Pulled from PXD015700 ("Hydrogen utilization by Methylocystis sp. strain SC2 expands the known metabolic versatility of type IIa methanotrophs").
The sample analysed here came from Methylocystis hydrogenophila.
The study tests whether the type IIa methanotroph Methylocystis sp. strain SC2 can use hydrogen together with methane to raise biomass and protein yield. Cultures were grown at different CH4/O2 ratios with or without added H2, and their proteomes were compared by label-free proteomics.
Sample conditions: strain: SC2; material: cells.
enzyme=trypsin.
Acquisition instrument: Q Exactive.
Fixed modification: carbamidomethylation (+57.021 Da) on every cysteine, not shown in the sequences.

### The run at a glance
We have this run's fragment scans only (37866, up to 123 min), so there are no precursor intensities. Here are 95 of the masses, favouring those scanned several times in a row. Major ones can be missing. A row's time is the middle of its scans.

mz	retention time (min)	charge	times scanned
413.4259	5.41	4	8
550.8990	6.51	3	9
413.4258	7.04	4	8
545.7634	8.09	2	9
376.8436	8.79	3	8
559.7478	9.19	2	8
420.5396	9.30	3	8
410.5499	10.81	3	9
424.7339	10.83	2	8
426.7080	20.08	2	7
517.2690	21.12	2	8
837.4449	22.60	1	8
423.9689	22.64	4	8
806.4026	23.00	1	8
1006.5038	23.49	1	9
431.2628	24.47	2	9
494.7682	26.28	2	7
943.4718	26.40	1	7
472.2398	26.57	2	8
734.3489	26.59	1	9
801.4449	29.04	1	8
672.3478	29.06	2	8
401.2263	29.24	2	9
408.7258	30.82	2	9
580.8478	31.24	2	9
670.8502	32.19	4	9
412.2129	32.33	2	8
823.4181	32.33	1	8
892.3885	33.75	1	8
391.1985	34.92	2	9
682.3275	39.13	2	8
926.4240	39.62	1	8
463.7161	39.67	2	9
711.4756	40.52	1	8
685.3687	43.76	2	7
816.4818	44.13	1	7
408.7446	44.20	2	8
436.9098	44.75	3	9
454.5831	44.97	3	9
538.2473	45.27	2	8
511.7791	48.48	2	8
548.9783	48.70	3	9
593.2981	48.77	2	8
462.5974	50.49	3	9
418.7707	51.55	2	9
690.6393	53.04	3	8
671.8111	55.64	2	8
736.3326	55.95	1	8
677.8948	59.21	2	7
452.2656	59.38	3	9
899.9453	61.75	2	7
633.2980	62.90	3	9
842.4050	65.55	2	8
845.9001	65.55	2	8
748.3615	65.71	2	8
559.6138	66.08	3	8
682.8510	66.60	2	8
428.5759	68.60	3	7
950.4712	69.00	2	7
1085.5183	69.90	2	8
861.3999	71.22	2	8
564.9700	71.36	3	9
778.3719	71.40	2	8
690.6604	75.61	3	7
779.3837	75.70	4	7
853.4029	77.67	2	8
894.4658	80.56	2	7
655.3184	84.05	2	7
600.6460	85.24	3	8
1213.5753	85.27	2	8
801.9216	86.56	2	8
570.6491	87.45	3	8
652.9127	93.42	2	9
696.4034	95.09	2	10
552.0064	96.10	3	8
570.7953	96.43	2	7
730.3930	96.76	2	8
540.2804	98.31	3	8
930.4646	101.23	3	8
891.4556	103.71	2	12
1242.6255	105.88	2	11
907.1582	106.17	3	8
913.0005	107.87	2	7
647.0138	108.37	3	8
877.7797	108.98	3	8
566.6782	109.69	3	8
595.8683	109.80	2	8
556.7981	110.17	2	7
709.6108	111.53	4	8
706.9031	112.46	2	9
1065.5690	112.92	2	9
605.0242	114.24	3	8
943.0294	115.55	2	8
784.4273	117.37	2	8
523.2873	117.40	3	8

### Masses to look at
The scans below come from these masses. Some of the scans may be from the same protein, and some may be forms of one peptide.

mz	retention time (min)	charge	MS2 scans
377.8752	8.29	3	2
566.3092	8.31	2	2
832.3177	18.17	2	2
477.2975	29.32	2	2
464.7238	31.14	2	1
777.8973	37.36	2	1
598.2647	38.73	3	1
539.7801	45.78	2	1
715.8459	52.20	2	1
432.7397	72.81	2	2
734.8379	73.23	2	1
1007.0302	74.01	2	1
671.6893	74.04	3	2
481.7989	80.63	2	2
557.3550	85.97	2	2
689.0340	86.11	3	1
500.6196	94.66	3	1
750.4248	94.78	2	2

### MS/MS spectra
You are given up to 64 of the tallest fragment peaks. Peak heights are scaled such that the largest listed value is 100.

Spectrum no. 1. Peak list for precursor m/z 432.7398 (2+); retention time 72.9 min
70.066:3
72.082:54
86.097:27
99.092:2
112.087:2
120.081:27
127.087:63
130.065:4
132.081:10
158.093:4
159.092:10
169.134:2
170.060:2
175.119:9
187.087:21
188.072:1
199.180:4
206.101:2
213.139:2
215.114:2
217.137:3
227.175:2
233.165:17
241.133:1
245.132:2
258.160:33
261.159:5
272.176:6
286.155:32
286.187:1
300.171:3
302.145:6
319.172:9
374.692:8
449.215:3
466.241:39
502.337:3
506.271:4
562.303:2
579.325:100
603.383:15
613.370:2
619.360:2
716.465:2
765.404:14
Explained peaks:
mz,ion
175.119,y1 +R
319.172,y3 +SG
466.241,y4 +F
579.325,y5 +L
765.404,y6 +W
286.155,b2 +VW
158.093,y1-NH3
215.114,y2-NH3
302.145,y3-NH3
449.215,y4-NH3
562.303,y5-NH3
374.692,y6-NH3++
258.160,a2
233.165,internal LF-CO
261.159,internal LF
272.176,internal WL-CO
300.171,internal WL
72.082,imm. V
86.097,imm. L/I
112.087,imm. R-NH3
120.081,imm. F
159.092,imm. W
Call: VWLFSGR
Conf.: 0.99

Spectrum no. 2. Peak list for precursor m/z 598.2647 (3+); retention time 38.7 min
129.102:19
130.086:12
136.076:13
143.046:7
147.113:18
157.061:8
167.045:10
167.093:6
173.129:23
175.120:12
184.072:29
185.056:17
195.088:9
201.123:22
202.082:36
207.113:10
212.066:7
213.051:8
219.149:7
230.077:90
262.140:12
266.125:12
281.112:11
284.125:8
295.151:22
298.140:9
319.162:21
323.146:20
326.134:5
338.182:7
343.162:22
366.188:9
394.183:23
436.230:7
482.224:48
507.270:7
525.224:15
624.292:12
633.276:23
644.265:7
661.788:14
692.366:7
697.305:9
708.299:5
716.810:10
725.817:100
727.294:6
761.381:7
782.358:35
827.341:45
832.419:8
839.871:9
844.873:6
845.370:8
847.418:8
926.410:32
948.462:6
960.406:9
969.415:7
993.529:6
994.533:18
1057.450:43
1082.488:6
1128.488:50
Explained peaks:
mz,ion
147.113,y1 +K
262.140,y2 +D
319.162,y3 +G
482.224,y4 +Y
827.341,y7 +TED
926.410,y8 +V
1057.450,y9 +M
1128.488,y10 +A
633.276,y11++ +H
661.788,y12++ +G
697.305,y13++ +A
725.817,y14++ +G
782.358,y15++ +I
839.871,y16++ +D
230.077,b2 +ND
343.162,b3 +I
129.102,y1-H2O
130.086,y1-NH3
716.810,y14-H2O++
212.066,b2-H2O
213.051,b2-NH3
326.134,b3-NH3
202.082,a2
167.093,internal GH-CO
173.129,internal VT-CO
195.088,internal GH
201.123,internal VT
266.125,internal AGH
323.146,internal GAGH
136.076,imm. Y
Call: NDIGAGHAMVTEDYGDK
Conf.: 0.99

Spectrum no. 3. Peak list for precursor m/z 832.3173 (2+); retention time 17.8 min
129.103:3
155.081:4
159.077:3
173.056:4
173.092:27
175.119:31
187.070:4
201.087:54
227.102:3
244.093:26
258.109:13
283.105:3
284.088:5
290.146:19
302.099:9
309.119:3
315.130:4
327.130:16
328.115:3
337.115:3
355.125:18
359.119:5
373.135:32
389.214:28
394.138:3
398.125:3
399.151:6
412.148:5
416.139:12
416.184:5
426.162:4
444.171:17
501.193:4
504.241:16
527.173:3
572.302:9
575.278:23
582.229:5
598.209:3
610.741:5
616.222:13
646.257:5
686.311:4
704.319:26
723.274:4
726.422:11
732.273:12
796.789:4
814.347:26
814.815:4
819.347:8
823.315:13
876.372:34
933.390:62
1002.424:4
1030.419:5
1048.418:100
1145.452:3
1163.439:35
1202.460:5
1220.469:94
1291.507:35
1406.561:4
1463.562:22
Explained peaks:
mz,ion
175.119,y1 +R
290.146,y2 +D
389.214,y3 +V
504.241,y4 +D
575.278,y5 +A
704.319,y6 +E
819.347,y7 +D
876.372,y8 +G
933.390,y9 +G
1048.418,y10 +D
1163.439,y11 +D
582.229,y11++
1220.469,y12 +G
610.741,y12++
1291.507,y13 +A
646.257,y13++
1463.562,y15 +GD
732.273,y15++
201.087,b2 +AE
258.109,b3 +G
373.135,b4 +D
444.171,b5 +A
501.193,b6 +G
616.222,b7 +D
686.311,y6-H2O
1030.419,y10-H2O
1202.460,y12-H2O
723.274,y15-H2O++
355.125,b4-H2O
426.162,b5-H2O
598.209,b7-H2O
173.092,a2
823.315,prec-H2O++
159.077,internal EG-CO
173.056,internal GD
187.070,internal EG
244.093,internal GDA
284.088,internal EGD-H2O
302.099,internal EGD
359.119,internal DAGD
Call: AEGDAGDDGGDEADVDR
Conf.: 0.99

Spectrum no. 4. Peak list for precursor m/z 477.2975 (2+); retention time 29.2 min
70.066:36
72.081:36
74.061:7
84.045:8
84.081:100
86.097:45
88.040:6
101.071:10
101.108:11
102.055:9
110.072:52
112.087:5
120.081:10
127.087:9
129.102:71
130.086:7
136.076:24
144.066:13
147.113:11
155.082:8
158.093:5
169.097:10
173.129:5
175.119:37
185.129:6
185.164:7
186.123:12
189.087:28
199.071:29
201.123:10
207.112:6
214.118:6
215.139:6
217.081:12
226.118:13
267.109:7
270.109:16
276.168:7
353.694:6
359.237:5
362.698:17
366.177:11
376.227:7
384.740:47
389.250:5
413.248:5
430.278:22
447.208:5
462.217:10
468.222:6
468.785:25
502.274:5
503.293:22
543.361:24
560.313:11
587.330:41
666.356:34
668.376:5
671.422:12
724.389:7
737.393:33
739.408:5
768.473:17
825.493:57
Explained peaks:
mz,ion
175.119,y1 +R
359.237,y3 +AI
430.278,y4 +A
543.361,y5 +I
671.422,y6 +Q
768.473,y7 +P
384.740,y7++
825.493,y8 +G
413.248,y8++
186.123,b2 +KG
158.093,y1-NH3
376.227,y7-NH3++
169.097,b2-NH3
101.108,a1
468.785,prec-NH3++
70.066,imm. P
84.045,imm. Q-NH3
84.081,imm. K-NH3
86.097,imm. L/I
101.071,imm. Q
112.087,imm. R-NH3
Call: KGPQIAAIR
Conf.: 0.99

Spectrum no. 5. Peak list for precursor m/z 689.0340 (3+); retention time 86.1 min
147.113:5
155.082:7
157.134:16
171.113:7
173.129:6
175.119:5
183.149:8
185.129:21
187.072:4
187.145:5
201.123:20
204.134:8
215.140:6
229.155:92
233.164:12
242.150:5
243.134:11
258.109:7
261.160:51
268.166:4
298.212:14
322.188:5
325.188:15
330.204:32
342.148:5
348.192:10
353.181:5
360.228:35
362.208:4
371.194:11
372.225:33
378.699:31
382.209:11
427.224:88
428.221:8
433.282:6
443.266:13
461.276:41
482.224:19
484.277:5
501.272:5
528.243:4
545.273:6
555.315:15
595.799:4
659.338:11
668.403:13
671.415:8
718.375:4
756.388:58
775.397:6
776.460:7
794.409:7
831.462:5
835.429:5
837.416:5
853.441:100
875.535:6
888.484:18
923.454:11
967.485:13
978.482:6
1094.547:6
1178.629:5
Explained peaks:
mz,ion
147.113,y1 +K
204.134,y2 +G
372.225,y4 +PA
501.272,y5 +Q(deam)
659.338,y7 +SA
756.388,y8 +P
378.699,y8++
853.441,y9 +P
427.224,y9++
967.485,y10 +N
185.129,b2 +AL
298.212,b3 +L
555.315,b5 +EQ
668.403,b6 +I
831.462,b7 +Y
888.484,b8 +G
835.429,y9-H2O
157.134,a2
155.082,internal GP
215.140,internal LE-CO
242.150,internal QI
243.134,internal LE
258.109,internal EQ
268.166,internal GPL
325.188,internal PLN
353.181,internal PPSA
371.194,internal LEQ
382.209,internal GPLN
482.224,internal PPSAQ(deam)
484.277,internal LLEQ
Call: ALLEQIYGPLNPPSAQ(deam)PAGK
Conf.: 0.99

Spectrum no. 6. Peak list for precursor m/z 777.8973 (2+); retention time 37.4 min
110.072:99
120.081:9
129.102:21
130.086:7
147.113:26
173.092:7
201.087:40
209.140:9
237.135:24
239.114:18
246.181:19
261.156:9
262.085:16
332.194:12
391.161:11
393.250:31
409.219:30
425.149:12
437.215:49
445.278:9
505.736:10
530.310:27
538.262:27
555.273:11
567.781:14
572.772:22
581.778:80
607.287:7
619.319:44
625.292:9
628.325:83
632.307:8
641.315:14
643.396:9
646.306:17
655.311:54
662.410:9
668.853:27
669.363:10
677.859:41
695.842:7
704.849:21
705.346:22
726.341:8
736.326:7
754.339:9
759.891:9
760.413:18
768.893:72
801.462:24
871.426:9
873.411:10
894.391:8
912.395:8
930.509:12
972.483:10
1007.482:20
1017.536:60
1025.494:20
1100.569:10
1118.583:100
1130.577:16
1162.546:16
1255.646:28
Explained peaks:
mz,ion
147.113,y1 +K
246.181,y2 +V
393.250,y3 +F
530.310,y4 +H
643.396,y5 +L
801.462,y7 +GT
930.509,y8 +E
1017.536,y9 +S
1118.583,y10 +T
1255.646,y11 +H
628.325,y11++
677.859,y12++ +V
201.087,b2 +AE
437.215,b4 +VH
538.262,b5 +T
625.292,b6 +S
754.339,b7 +E
1025.494,b10 +GTL
1162.546,b11 +H
581.778,b11++
655.311,b12++ +F
704.849,b13++ +V
129.102,y1-H2O
130.086,y1-NH3
1100.569,y10-H2O
619.319,y11-H2O++
668.853,y12-H2O++
607.287,b6-H2O
736.326,b7-H2O
894.391,b9-H2O
1007.482,b10-H2O
572.772,b11-H2O++
646.306,b12-H2O++
695.842,b13-H2O++
173.092,a2
409.219,a4
726.341,a7
768.893,prec-H2O++
209.140,internal VH-CO
237.135,internal VH
239.114,internal HT
110.072,imm. H
120.081,imm. F
705.346,b13++ iso1
Call: AEVHTSEGTLHFVK
Conf.: 0.99

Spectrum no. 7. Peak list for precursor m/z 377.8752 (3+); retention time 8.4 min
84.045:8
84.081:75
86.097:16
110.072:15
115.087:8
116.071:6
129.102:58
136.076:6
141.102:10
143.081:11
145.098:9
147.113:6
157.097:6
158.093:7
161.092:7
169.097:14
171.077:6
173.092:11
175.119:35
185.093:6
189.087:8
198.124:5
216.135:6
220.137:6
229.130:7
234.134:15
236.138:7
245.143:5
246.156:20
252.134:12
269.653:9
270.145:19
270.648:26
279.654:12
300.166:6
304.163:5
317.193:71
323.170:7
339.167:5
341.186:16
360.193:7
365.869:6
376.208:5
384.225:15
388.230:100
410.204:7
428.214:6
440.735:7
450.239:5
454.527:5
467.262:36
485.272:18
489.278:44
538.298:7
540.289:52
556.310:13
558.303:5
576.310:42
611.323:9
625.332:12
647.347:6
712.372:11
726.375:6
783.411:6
Explained peaks:
mz,ion
175.119,y1 +R
246.156,y2 +A
317.193,y3 +A
388.230,y4 +A
489.278,y5 +T
245.143,y5++
576.310,y6 +S
647.347,y7 +A
216.135,b2 +KS
157.097,b3++ +P
384.225,b4 +A
485.272,b5 +T
556.310,b6 +A
158.093,y1-NH3
229.130,y2-NH3
300.166,y3-NH3
236.138,y5-H2O++
558.303,y6-H2O
279.654,y6-H2O++
198.124,b2-H2O
467.262,b5-H2O
234.134,b5-H2O++
538.298,b6-H2O
269.653,b6-H2O++
270.145,b6-NH3++
625.332,b7-H2O
726.375,b8-H2O
115.087,internal AA-CO
141.102,internal PA-CO
143.081,internal AA
145.098,internal AT-CO
161.092,internal ST-CO
169.097,internal PA
171.077,internal ST-H2O
173.092,internal AT
185.093,internal SP
189.087,internal ST
428.214,internal PATAS
84.081,imm. K-NH3
Call: KSPATASTAAAR
Conf.: 0.99

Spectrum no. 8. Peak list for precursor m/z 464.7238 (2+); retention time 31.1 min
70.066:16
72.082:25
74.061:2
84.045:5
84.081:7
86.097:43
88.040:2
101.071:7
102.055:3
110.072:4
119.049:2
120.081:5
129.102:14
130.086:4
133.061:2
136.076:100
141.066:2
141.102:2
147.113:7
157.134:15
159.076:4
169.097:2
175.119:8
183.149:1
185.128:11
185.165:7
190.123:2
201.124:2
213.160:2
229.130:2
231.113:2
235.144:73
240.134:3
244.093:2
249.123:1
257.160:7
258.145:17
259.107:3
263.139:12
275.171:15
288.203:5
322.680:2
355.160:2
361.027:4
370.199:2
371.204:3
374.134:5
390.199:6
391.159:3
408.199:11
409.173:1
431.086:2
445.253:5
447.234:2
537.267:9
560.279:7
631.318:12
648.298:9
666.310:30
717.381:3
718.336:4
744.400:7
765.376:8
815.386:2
Explained peaks:
mz,ion
147.113,y1 +K
275.171,y2 +Q
390.199,y3 +D
537.267,y4 +F
666.310,y5 +E
765.376,y6 +V
263.139,b2 +YV
129.102,y1-H2O
130.086,y1-NH3
257.160,y2-H2O
258.145,y2-NH3
648.298,y5-H2O
235.144,a2
244.093,internal DQ
391.159,internal FDQ
72.082,imm. V
84.045,imm. E-H2O
84.081,imm. K-NH3
88.040,imm. D
101.071,imm. Q
102.055,imm. E
120.081,imm. F
136.076,imm. Y
Call: YVEFDQK
Conf.: 0.99

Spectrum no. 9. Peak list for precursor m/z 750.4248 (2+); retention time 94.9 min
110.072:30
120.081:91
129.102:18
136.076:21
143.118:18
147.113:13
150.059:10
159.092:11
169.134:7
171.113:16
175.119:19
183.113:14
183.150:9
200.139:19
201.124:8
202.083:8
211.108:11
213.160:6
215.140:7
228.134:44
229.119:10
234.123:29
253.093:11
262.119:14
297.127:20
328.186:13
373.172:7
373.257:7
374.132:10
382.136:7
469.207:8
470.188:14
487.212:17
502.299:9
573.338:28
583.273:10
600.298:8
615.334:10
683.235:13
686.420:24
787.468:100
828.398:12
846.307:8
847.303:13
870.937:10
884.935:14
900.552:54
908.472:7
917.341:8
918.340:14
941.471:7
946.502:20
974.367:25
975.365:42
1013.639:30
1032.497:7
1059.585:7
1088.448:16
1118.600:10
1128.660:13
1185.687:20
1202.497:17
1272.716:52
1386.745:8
Explained peaks:
mz,ion
175.119,y1 +R
373.257,y3 +VV
502.299,y4 +E
573.338,y5 +A
686.420,y6 +I
787.468,y7 +T
900.552,y8 +I
1013.639,y9 +L
1128.660,y10 +D
1185.687,y11 +G
1272.716,y12 +S
1386.745,y13 +N
228.134,b2 +IN
487.212,b5 +SGD
600.298,b6 +L
211.108,b2-NH3
469.207,b5-H2O
470.188,b5-NH3
583.273,b6-NH3
200.139,a2
201.124,internal DL-CO
202.083,internal NS
215.140,internal IT
229.119,internal DL
328.186,internal EVV
373.172,internal SGDL
374.132,internal NSGD
Call: INSGDLITIAEVVR
Conf.: 0.99

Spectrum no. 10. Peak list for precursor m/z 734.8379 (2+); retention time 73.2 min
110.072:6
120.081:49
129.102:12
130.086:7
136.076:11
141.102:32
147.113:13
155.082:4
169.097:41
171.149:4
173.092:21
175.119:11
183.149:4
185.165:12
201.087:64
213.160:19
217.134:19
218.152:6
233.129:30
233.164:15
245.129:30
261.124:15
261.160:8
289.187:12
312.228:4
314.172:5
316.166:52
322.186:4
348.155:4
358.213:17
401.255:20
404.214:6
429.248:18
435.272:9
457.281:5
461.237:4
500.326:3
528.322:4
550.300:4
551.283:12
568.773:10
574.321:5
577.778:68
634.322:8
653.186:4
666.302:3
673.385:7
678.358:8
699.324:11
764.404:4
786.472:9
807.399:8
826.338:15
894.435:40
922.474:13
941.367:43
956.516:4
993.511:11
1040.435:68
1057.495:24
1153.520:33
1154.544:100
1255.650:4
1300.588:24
Explained peaks:
mz,ion
147.113,y1 +K
218.152,y2 +A
289.187,y3 +A
404.214,y4 +D
551.283,y5 +F
826.338,y7 +CD
941.367,y8 +D
1040.435,y9 +V
1153.520,y10 +I
1300.588,y11 +F
699.324,y12++ +P
169.097,b2 +AP
316.166,b3 +F
429.248,b4 +I
528.322,b5 +V
129.102,y1-H2O
130.086,y1-NH3
141.102,a2
401.255,a4
500.326,a5
358.213,internal PFI
457.281,internal PFIV
120.081,imm. F
Call: APFIVDCDFDAAK
Conf.: 0.90
Further peaks fit a co-eluting peptide: ATFTPHMDDGDNIIVINAEK/3 at m/z 734.35, with b2 173.092, y4 461.237, y5 574.321, y6 673.385, y7 786.472

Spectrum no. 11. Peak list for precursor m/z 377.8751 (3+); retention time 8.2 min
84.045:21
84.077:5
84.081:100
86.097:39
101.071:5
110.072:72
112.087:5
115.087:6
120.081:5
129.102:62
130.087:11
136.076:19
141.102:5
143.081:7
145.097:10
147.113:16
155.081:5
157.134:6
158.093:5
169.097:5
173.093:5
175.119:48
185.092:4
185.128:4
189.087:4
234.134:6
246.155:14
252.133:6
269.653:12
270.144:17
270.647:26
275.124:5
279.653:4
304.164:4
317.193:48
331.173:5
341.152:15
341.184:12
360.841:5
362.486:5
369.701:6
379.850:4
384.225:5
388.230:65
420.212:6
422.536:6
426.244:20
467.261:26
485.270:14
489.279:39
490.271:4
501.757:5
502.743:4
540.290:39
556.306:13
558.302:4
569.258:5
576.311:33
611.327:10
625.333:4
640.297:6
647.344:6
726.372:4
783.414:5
The same precursor as scan 7 and at about the same time. The peaks in common include scan 7's b6, y1, y2, y3, y4, y5, y6 and y7.
Explained peaks:
mz,ion
175.119,y1 +R
246.155,y2 +A
317.193,y3 +A
388.230,y4 +A
489.279,y5 +T
576.311,y6 +S
647.344,y7 +A
384.225,b4
485.270,b5 +T
556.306,b6 +A
158.093,y1-NH3
558.302,y6-H2O
279.653,y6-H2O++
467.261,b5-H2O
234.134,b5-H2O++
269.653,b6-H2O++
270.144,b6-NH3++
625.333,b7-H2O
726.372,b8-H2O
341.184,internal PATA
84.081,imm. K-NH3
112.087,imm. R-NH3
Call: KSPATASTAAAR
Conf.: 0.99

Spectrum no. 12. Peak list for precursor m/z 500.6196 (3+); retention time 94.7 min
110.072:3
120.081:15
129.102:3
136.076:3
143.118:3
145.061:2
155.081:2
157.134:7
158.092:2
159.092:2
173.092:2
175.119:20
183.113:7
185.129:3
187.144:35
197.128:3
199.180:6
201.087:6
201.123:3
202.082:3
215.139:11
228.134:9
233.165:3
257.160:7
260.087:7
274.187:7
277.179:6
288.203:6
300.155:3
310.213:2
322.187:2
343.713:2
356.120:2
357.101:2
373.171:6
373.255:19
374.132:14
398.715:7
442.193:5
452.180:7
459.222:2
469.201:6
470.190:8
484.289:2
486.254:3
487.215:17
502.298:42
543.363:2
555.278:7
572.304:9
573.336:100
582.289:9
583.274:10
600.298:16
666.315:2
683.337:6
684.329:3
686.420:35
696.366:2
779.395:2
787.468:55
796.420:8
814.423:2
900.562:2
The same neutral mass as scan 9, in a different charge state and at about the same time. Shared peaks include scan 9's b5, b6, y1, y3, y4, y5, y6 and y7.
Explained peaks:
mz,ion
175.119,y1 +R
274.187,y2 +V
373.255,y3 +V
502.298,y4 +E
573.336,y5 +A
686.420,y6 +I
343.713,y6++
787.468,y7 +T
228.134,b2 +IN
487.215,b5 +SGD
600.298,b6 +L
814.423,b8 +IT
158.092,y1-NH3
257.160,y2-NH3
484.289,y4-H2O
469.201,b5-H2O
470.190,b5-NH3
582.289,b6-H2O
583.274,b6-NH3
796.420,b8-H2O
459.222,a5
572.304,a6
145.061,internal SG
157.134,internal IA-CO
173.092,internal AE-CO
185.129,internal IA
187.144,internal IT-CO
197.128,internal IT-H2O
201.087,internal AE
202.082,internal NS
215.139,internal IT
260.087,internal SGD
300.155,internal AEV
373.171,internal SGDL
374.132,internal NSGD
Call: INSGDLITIAEVVR
Conf.: 0.99

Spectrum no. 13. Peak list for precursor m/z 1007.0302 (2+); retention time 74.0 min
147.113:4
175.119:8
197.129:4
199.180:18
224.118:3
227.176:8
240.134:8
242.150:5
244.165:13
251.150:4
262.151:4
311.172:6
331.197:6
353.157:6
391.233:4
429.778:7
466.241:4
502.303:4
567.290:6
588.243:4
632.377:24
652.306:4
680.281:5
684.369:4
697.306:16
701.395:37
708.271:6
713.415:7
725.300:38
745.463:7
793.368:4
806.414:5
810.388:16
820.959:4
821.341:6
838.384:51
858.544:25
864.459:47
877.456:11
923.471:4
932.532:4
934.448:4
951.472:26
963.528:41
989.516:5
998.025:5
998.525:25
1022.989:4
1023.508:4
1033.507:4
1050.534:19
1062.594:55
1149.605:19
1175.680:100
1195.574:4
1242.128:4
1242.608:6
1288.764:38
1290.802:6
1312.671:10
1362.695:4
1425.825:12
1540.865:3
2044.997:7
Explained peaks:
mz,ion
175.119,y1 +R
262.151,y2 +S
701.395,y6
864.459,y7 +Y
963.528,y8 +V
1062.594,y9 +V
1175.680,y10 +I
1288.764,y11 +I
1425.825,y12 +H
713.415,y12++
820.959,y14++ +TN
588.243,b5
725.300,b6 +H
838.384,b7 +I
951.472,b8 +I
1050.534,b9 +V
1149.605,b10 +V
1312.671,b11 +Y
684.369,y6-NH3
708.271,b6-NH3
934.448,b8-NH3
1033.507,b9-NH3
697.306,a6
810.388,a7
923.471,a8
998.025,prec-H2O++
998.525,prec-NH3++
199.180,internal II-CO
227.176,internal II
251.150,internal HI
353.157,internal TNH
466.241,internal TNHI
Call: WADTNHIIVVYPQTISR
Conf.: 0.99

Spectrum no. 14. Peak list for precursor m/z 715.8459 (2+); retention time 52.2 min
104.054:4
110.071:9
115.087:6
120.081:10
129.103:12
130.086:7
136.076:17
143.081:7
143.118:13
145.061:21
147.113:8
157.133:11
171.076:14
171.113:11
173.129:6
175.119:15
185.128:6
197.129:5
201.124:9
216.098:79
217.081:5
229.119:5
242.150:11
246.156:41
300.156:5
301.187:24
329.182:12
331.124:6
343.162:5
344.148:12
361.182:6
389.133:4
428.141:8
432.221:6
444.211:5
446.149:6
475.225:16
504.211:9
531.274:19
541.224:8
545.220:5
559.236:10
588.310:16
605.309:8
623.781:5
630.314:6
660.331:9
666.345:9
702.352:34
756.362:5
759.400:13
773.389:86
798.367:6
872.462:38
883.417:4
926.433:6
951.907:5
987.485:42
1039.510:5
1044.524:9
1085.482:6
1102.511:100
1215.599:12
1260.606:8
Explained peaks:
mz,ion
175.119,y1 +R
246.156,y2 +A
361.182,y3 +D
475.225,y4 +N
588.310,y5 +L
702.352,y6 +N
773.389,y7 +A
872.462,y8 +V
987.485,y9 +D
1102.511,y10 +D
1215.599,y11 +I
145.061,b2 +SG
216.098,b3 +A
329.182,b4 +I
444.211,b5 +D
559.236,b6 +D
756.362,y7-NH3
1085.482,y10-NH3
541.224,b6-H2O
301.187,a4
143.118,internal VA-CO
157.133,internal AI-CO
171.113,internal VA
185.128,internal AI
201.124,internal ID-CO
229.119,internal ID
242.150,internal GAI
300.156,internal AID
343.162,internal LND
344.148,internal IDD
Call: SGAIDDVANLNDAR
Conf.: 0.99

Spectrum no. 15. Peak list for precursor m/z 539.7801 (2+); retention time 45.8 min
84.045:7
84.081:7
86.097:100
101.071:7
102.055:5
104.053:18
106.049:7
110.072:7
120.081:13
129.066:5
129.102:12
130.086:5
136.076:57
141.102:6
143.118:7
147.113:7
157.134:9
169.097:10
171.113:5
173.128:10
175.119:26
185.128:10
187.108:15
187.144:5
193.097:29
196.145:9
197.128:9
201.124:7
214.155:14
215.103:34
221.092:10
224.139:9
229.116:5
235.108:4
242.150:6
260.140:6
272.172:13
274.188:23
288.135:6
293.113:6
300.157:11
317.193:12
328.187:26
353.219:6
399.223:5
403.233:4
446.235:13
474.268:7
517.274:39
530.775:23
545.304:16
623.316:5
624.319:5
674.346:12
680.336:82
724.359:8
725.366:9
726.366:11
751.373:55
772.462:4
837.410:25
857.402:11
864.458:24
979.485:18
Explained peaks:
mz,ion
175.119,y1 +R
403.233,y3 +LD
474.268,y4 +A
545.304,y5 +A
674.346,y6 +E
837.410,y7 +Y
242.150,b2 +QL
224.139,b2-H2O
101.071,a1
214.155,a2
530.775,prec-H2O++
300.157,internal ALD
84.045,imm. E-H2O
86.097,imm. L/I
102.055,imm. E
136.076,imm. Y
Call: QLYEAALDR
Conf.: 0.99

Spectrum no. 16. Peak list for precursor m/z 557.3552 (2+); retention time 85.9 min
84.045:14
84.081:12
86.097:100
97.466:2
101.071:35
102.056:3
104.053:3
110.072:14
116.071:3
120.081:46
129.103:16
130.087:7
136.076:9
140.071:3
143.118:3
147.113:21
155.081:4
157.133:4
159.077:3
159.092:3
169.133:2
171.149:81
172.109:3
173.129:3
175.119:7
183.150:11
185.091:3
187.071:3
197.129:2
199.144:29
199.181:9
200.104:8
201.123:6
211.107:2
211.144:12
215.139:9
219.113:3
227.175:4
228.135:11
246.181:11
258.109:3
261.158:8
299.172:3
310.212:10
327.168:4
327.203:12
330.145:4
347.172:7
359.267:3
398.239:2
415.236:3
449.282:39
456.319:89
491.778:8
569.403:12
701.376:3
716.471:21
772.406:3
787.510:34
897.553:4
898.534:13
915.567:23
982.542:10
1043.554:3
Explained peaks:
mz,ion
147.113,y1 +K
359.267,y3 +VI
456.319,y4 +P
569.403,y5 +L
716.471,y6 +F
787.510,y7 +A
915.567,y8 +Q
199.144,b2 +VV
327.203,b3 +Q
398.239,b4 +A
129.103,y1-H2O
130.087,y1-NH3
898.534,y8-NH3
171.149,a2
169.133,internal PV-CO
172.109,internal QA-CO
183.150,internal LP-CO
197.129,internal PV
200.104,internal QA
211.144,internal LP
219.113,internal AF
228.135,internal VQ
261.158,internal FL
299.172,internal VQA
310.212,internal LPV
347.172,internal QAF
84.045,imm. Q-NH3
84.081,imm. K-NH3
86.097,imm. L/I
101.071,imm. Q
120.081,imm. F
Call: VVQAFLPVIK
Conf.: 0.98

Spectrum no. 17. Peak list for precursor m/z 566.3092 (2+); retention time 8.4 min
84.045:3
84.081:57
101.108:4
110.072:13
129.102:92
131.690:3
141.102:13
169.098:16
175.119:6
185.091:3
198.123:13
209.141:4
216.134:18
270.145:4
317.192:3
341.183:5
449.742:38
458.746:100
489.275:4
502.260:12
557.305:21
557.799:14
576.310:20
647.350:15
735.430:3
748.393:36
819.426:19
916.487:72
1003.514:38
The same neutral mass as scan 7, at another charge and at about the same time. Shared peaks include that scan's b2, y1, y3, y5, y6 and y7.
Explained peaks:
mz,ion
175.119,y1 +R
317.192,y3 +AA
489.275,y5 +TA
576.310,y6 +S
647.350,y7 +A
748.393,y8 +T
819.426,y9 +A
916.487,y10 +P
458.746,y10++
1003.514,y11 +S
502.260,y11++
216.134,b2 +KS
449.742,y10-H2O++
198.123,b2-H2O
270.145,b6-NH3++
101.108,a1
557.305,prec-H2O++
557.799,prec-NH3++
141.102,internal PA-CO
169.098,internal PA
185.091,internal SP
341.183,internal PATA
84.081,imm. K-NH3
Call: KSPATASTAAAR
Conf.: 0.99

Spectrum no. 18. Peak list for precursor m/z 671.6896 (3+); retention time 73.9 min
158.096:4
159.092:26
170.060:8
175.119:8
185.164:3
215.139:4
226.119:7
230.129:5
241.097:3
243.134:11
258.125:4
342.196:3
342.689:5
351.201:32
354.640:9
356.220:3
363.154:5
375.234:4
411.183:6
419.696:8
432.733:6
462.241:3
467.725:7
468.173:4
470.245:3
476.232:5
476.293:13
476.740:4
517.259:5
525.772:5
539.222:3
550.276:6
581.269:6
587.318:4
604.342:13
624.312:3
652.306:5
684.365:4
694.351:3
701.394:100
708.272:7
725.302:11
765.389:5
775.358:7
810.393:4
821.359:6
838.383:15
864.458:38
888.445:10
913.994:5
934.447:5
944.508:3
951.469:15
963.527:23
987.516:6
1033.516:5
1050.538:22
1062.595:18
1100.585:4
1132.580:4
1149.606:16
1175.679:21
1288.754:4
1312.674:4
Same neutral mass as scan 13, in a different charge state and at about the same time. The peaks in common include scan 13's b11, y1, y6, y7, y8, y9, y10 and y11.
Explained peaks:
mz,ion
175.119,y1 +R
375.234,y3 +IS
604.342,y5 +QT
701.394,y6 +P
351.201,y6++
864.458,y7 +Y
432.733,y7++
963.527,y8 +V
1062.595,y9 +V
1175.679,y10 +I
1288.754,y11 +I
913.994,y16++
258.125,b2 +WA
725.302,b6
363.154,b6++
838.383,b7 +I
419.696,b7++
951.469,b8 +I
1050.538,b9 +V
525.772,b9++
1149.606,b10 +V
1312.674,b11 +Y
587.318,y5-NH3
684.365,y6-NH3
342.196,y6-H2O++
342.689,y6-NH3++
708.272,b6-NH3
354.640,b6-NH3++
821.359,b7-NH3
411.183,b7-NH3++
934.447,b8-NH3
467.725,b8-NH3++
1033.516,b9-NH3
517.259,b9-NH3++
1132.580,b10-NH3
230.129,a2
810.393,a7
215.139,internal TI
226.119,internal PQ
159.092,imm. W
Call: WADTNHIIVVYPQTISR
Conf.: 0.99

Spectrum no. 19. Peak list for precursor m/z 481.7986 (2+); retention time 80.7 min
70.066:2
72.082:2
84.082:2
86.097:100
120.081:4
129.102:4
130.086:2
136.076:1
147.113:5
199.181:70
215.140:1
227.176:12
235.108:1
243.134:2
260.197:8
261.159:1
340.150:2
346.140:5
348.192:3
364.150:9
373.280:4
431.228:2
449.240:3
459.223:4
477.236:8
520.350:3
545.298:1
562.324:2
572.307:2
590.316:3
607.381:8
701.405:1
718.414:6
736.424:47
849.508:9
Explained peaks:
mz,ion
147.113,y1 +K
260.197,y2 +L
373.280,y3 +L
520.350,y4 +F
607.381,y5 +S
736.424,y6 +E
849.508,y7 +I
227.176,b2 +LI
590.316,b5 +ESF
129.102,y1-H2O
130.086,y1-NH3
718.414,y6-H2O
572.307,b5-H2O
199.181,a2
562.324,a5
215.140,internal IE-CO
235.108,internal SF
243.134,internal IE
261.159,internal FL
346.140,internal ESF-H2O
348.192,internal SFL
364.150,internal ESF
477.236,internal IESF
84.082,imm. K-NH3
86.097,imm. L/I
120.081,imm. F
Call: LIESFLLK
Conf.: 0.99

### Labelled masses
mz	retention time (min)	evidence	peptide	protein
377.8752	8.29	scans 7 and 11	KSPATASTAAAR	CarD family transcriptional regulator (A0ABX6EKW8)
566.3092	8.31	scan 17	KSPATASTAAAR	CarD family transcriptional regulator (A0ABX6EKW8)
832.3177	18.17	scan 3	AEGDAGDDGGDEADVDR	CarD family transcriptional regulator (A0ABX6EKW8)
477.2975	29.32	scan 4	KGPQIAAIR	Polyhydroxybutyrate depolymerase (A0ABX6EFL7)
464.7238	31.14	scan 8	YVEFDQK	Polyhydroxybutyrate depolymerase (A0ABX6EFL7)
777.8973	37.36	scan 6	AEVHTSEGTLHFVK	Lipoprotein (A0ABX6EGD4)
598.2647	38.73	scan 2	NDIGAGHAMVTEDYGDK	Polyhydroxybutyrate depolymerase (A0ABX6EFL7)
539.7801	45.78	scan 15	QLYEAALDR	CarD family transcriptional regulator (A0ABX6EKW8)
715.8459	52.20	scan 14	SGAIDDVANLNDAR	Polyhydroxybutyrate depolymerase (A0ABX6EFL7)
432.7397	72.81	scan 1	VWLFSGR	Polyhydroxybutyrate depolymerase (A0ABX6EFL7)
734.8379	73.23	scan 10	APFIVDCDFDAAK	Polyhydroxybutyrate depolymerase (A0ABX6EFL7)
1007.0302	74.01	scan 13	WADTNHIIVVYPQTISR	Polyhydroxybutyrate depolymerase (A0ABX6EFL7)
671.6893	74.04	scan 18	WADTNHIIVVYPQTISR	Polyhydroxybutyrate depolymerase (A0ABX6EFL7)
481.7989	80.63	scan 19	LIESFLLK	CarD family transcriptional regulator (A0ABX6EKW8)
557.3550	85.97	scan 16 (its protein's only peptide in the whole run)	VVQAFLPVIK	SDR family oxidoreductase (A0ABX6EFG7) (rests on one peptide)
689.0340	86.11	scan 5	ALLEQIYGPLNPPSAQ(deam)PAGK	Polyhydroxybutyrate depolymerase (A0ABX6EFL7)
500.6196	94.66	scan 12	INSGDLITIAEVVR	CarD family transcriptional regulator (A0ABX6EKW8)
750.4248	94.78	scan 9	INSGDLITIAEVVR	CarD family transcriptional regulator (A0ABX6EKW8)

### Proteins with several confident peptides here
- Scans 1, 2, 4, 5, 8, 10, 13, 14 and 18: 8 peptides of Polyhydroxybutyrate depolymerase (F7D13_04210, A0ABX6EFL7, Methylocystis rosea). These scans cover residues 112-132, 162-178, 185-224, 283-299 and 333-341 of its 351 residues.
- Scans 3, 7, 9, 11, 12, 15, 17 and 19: 5 peptides of CarD family transcriptional regulator (F7D13_16135, A0ABX6EKW8, Methylocystis rosea). These scans cover residues 31-42, 397-410, 427-435, 454-461 and 469-485 of its 487 residues.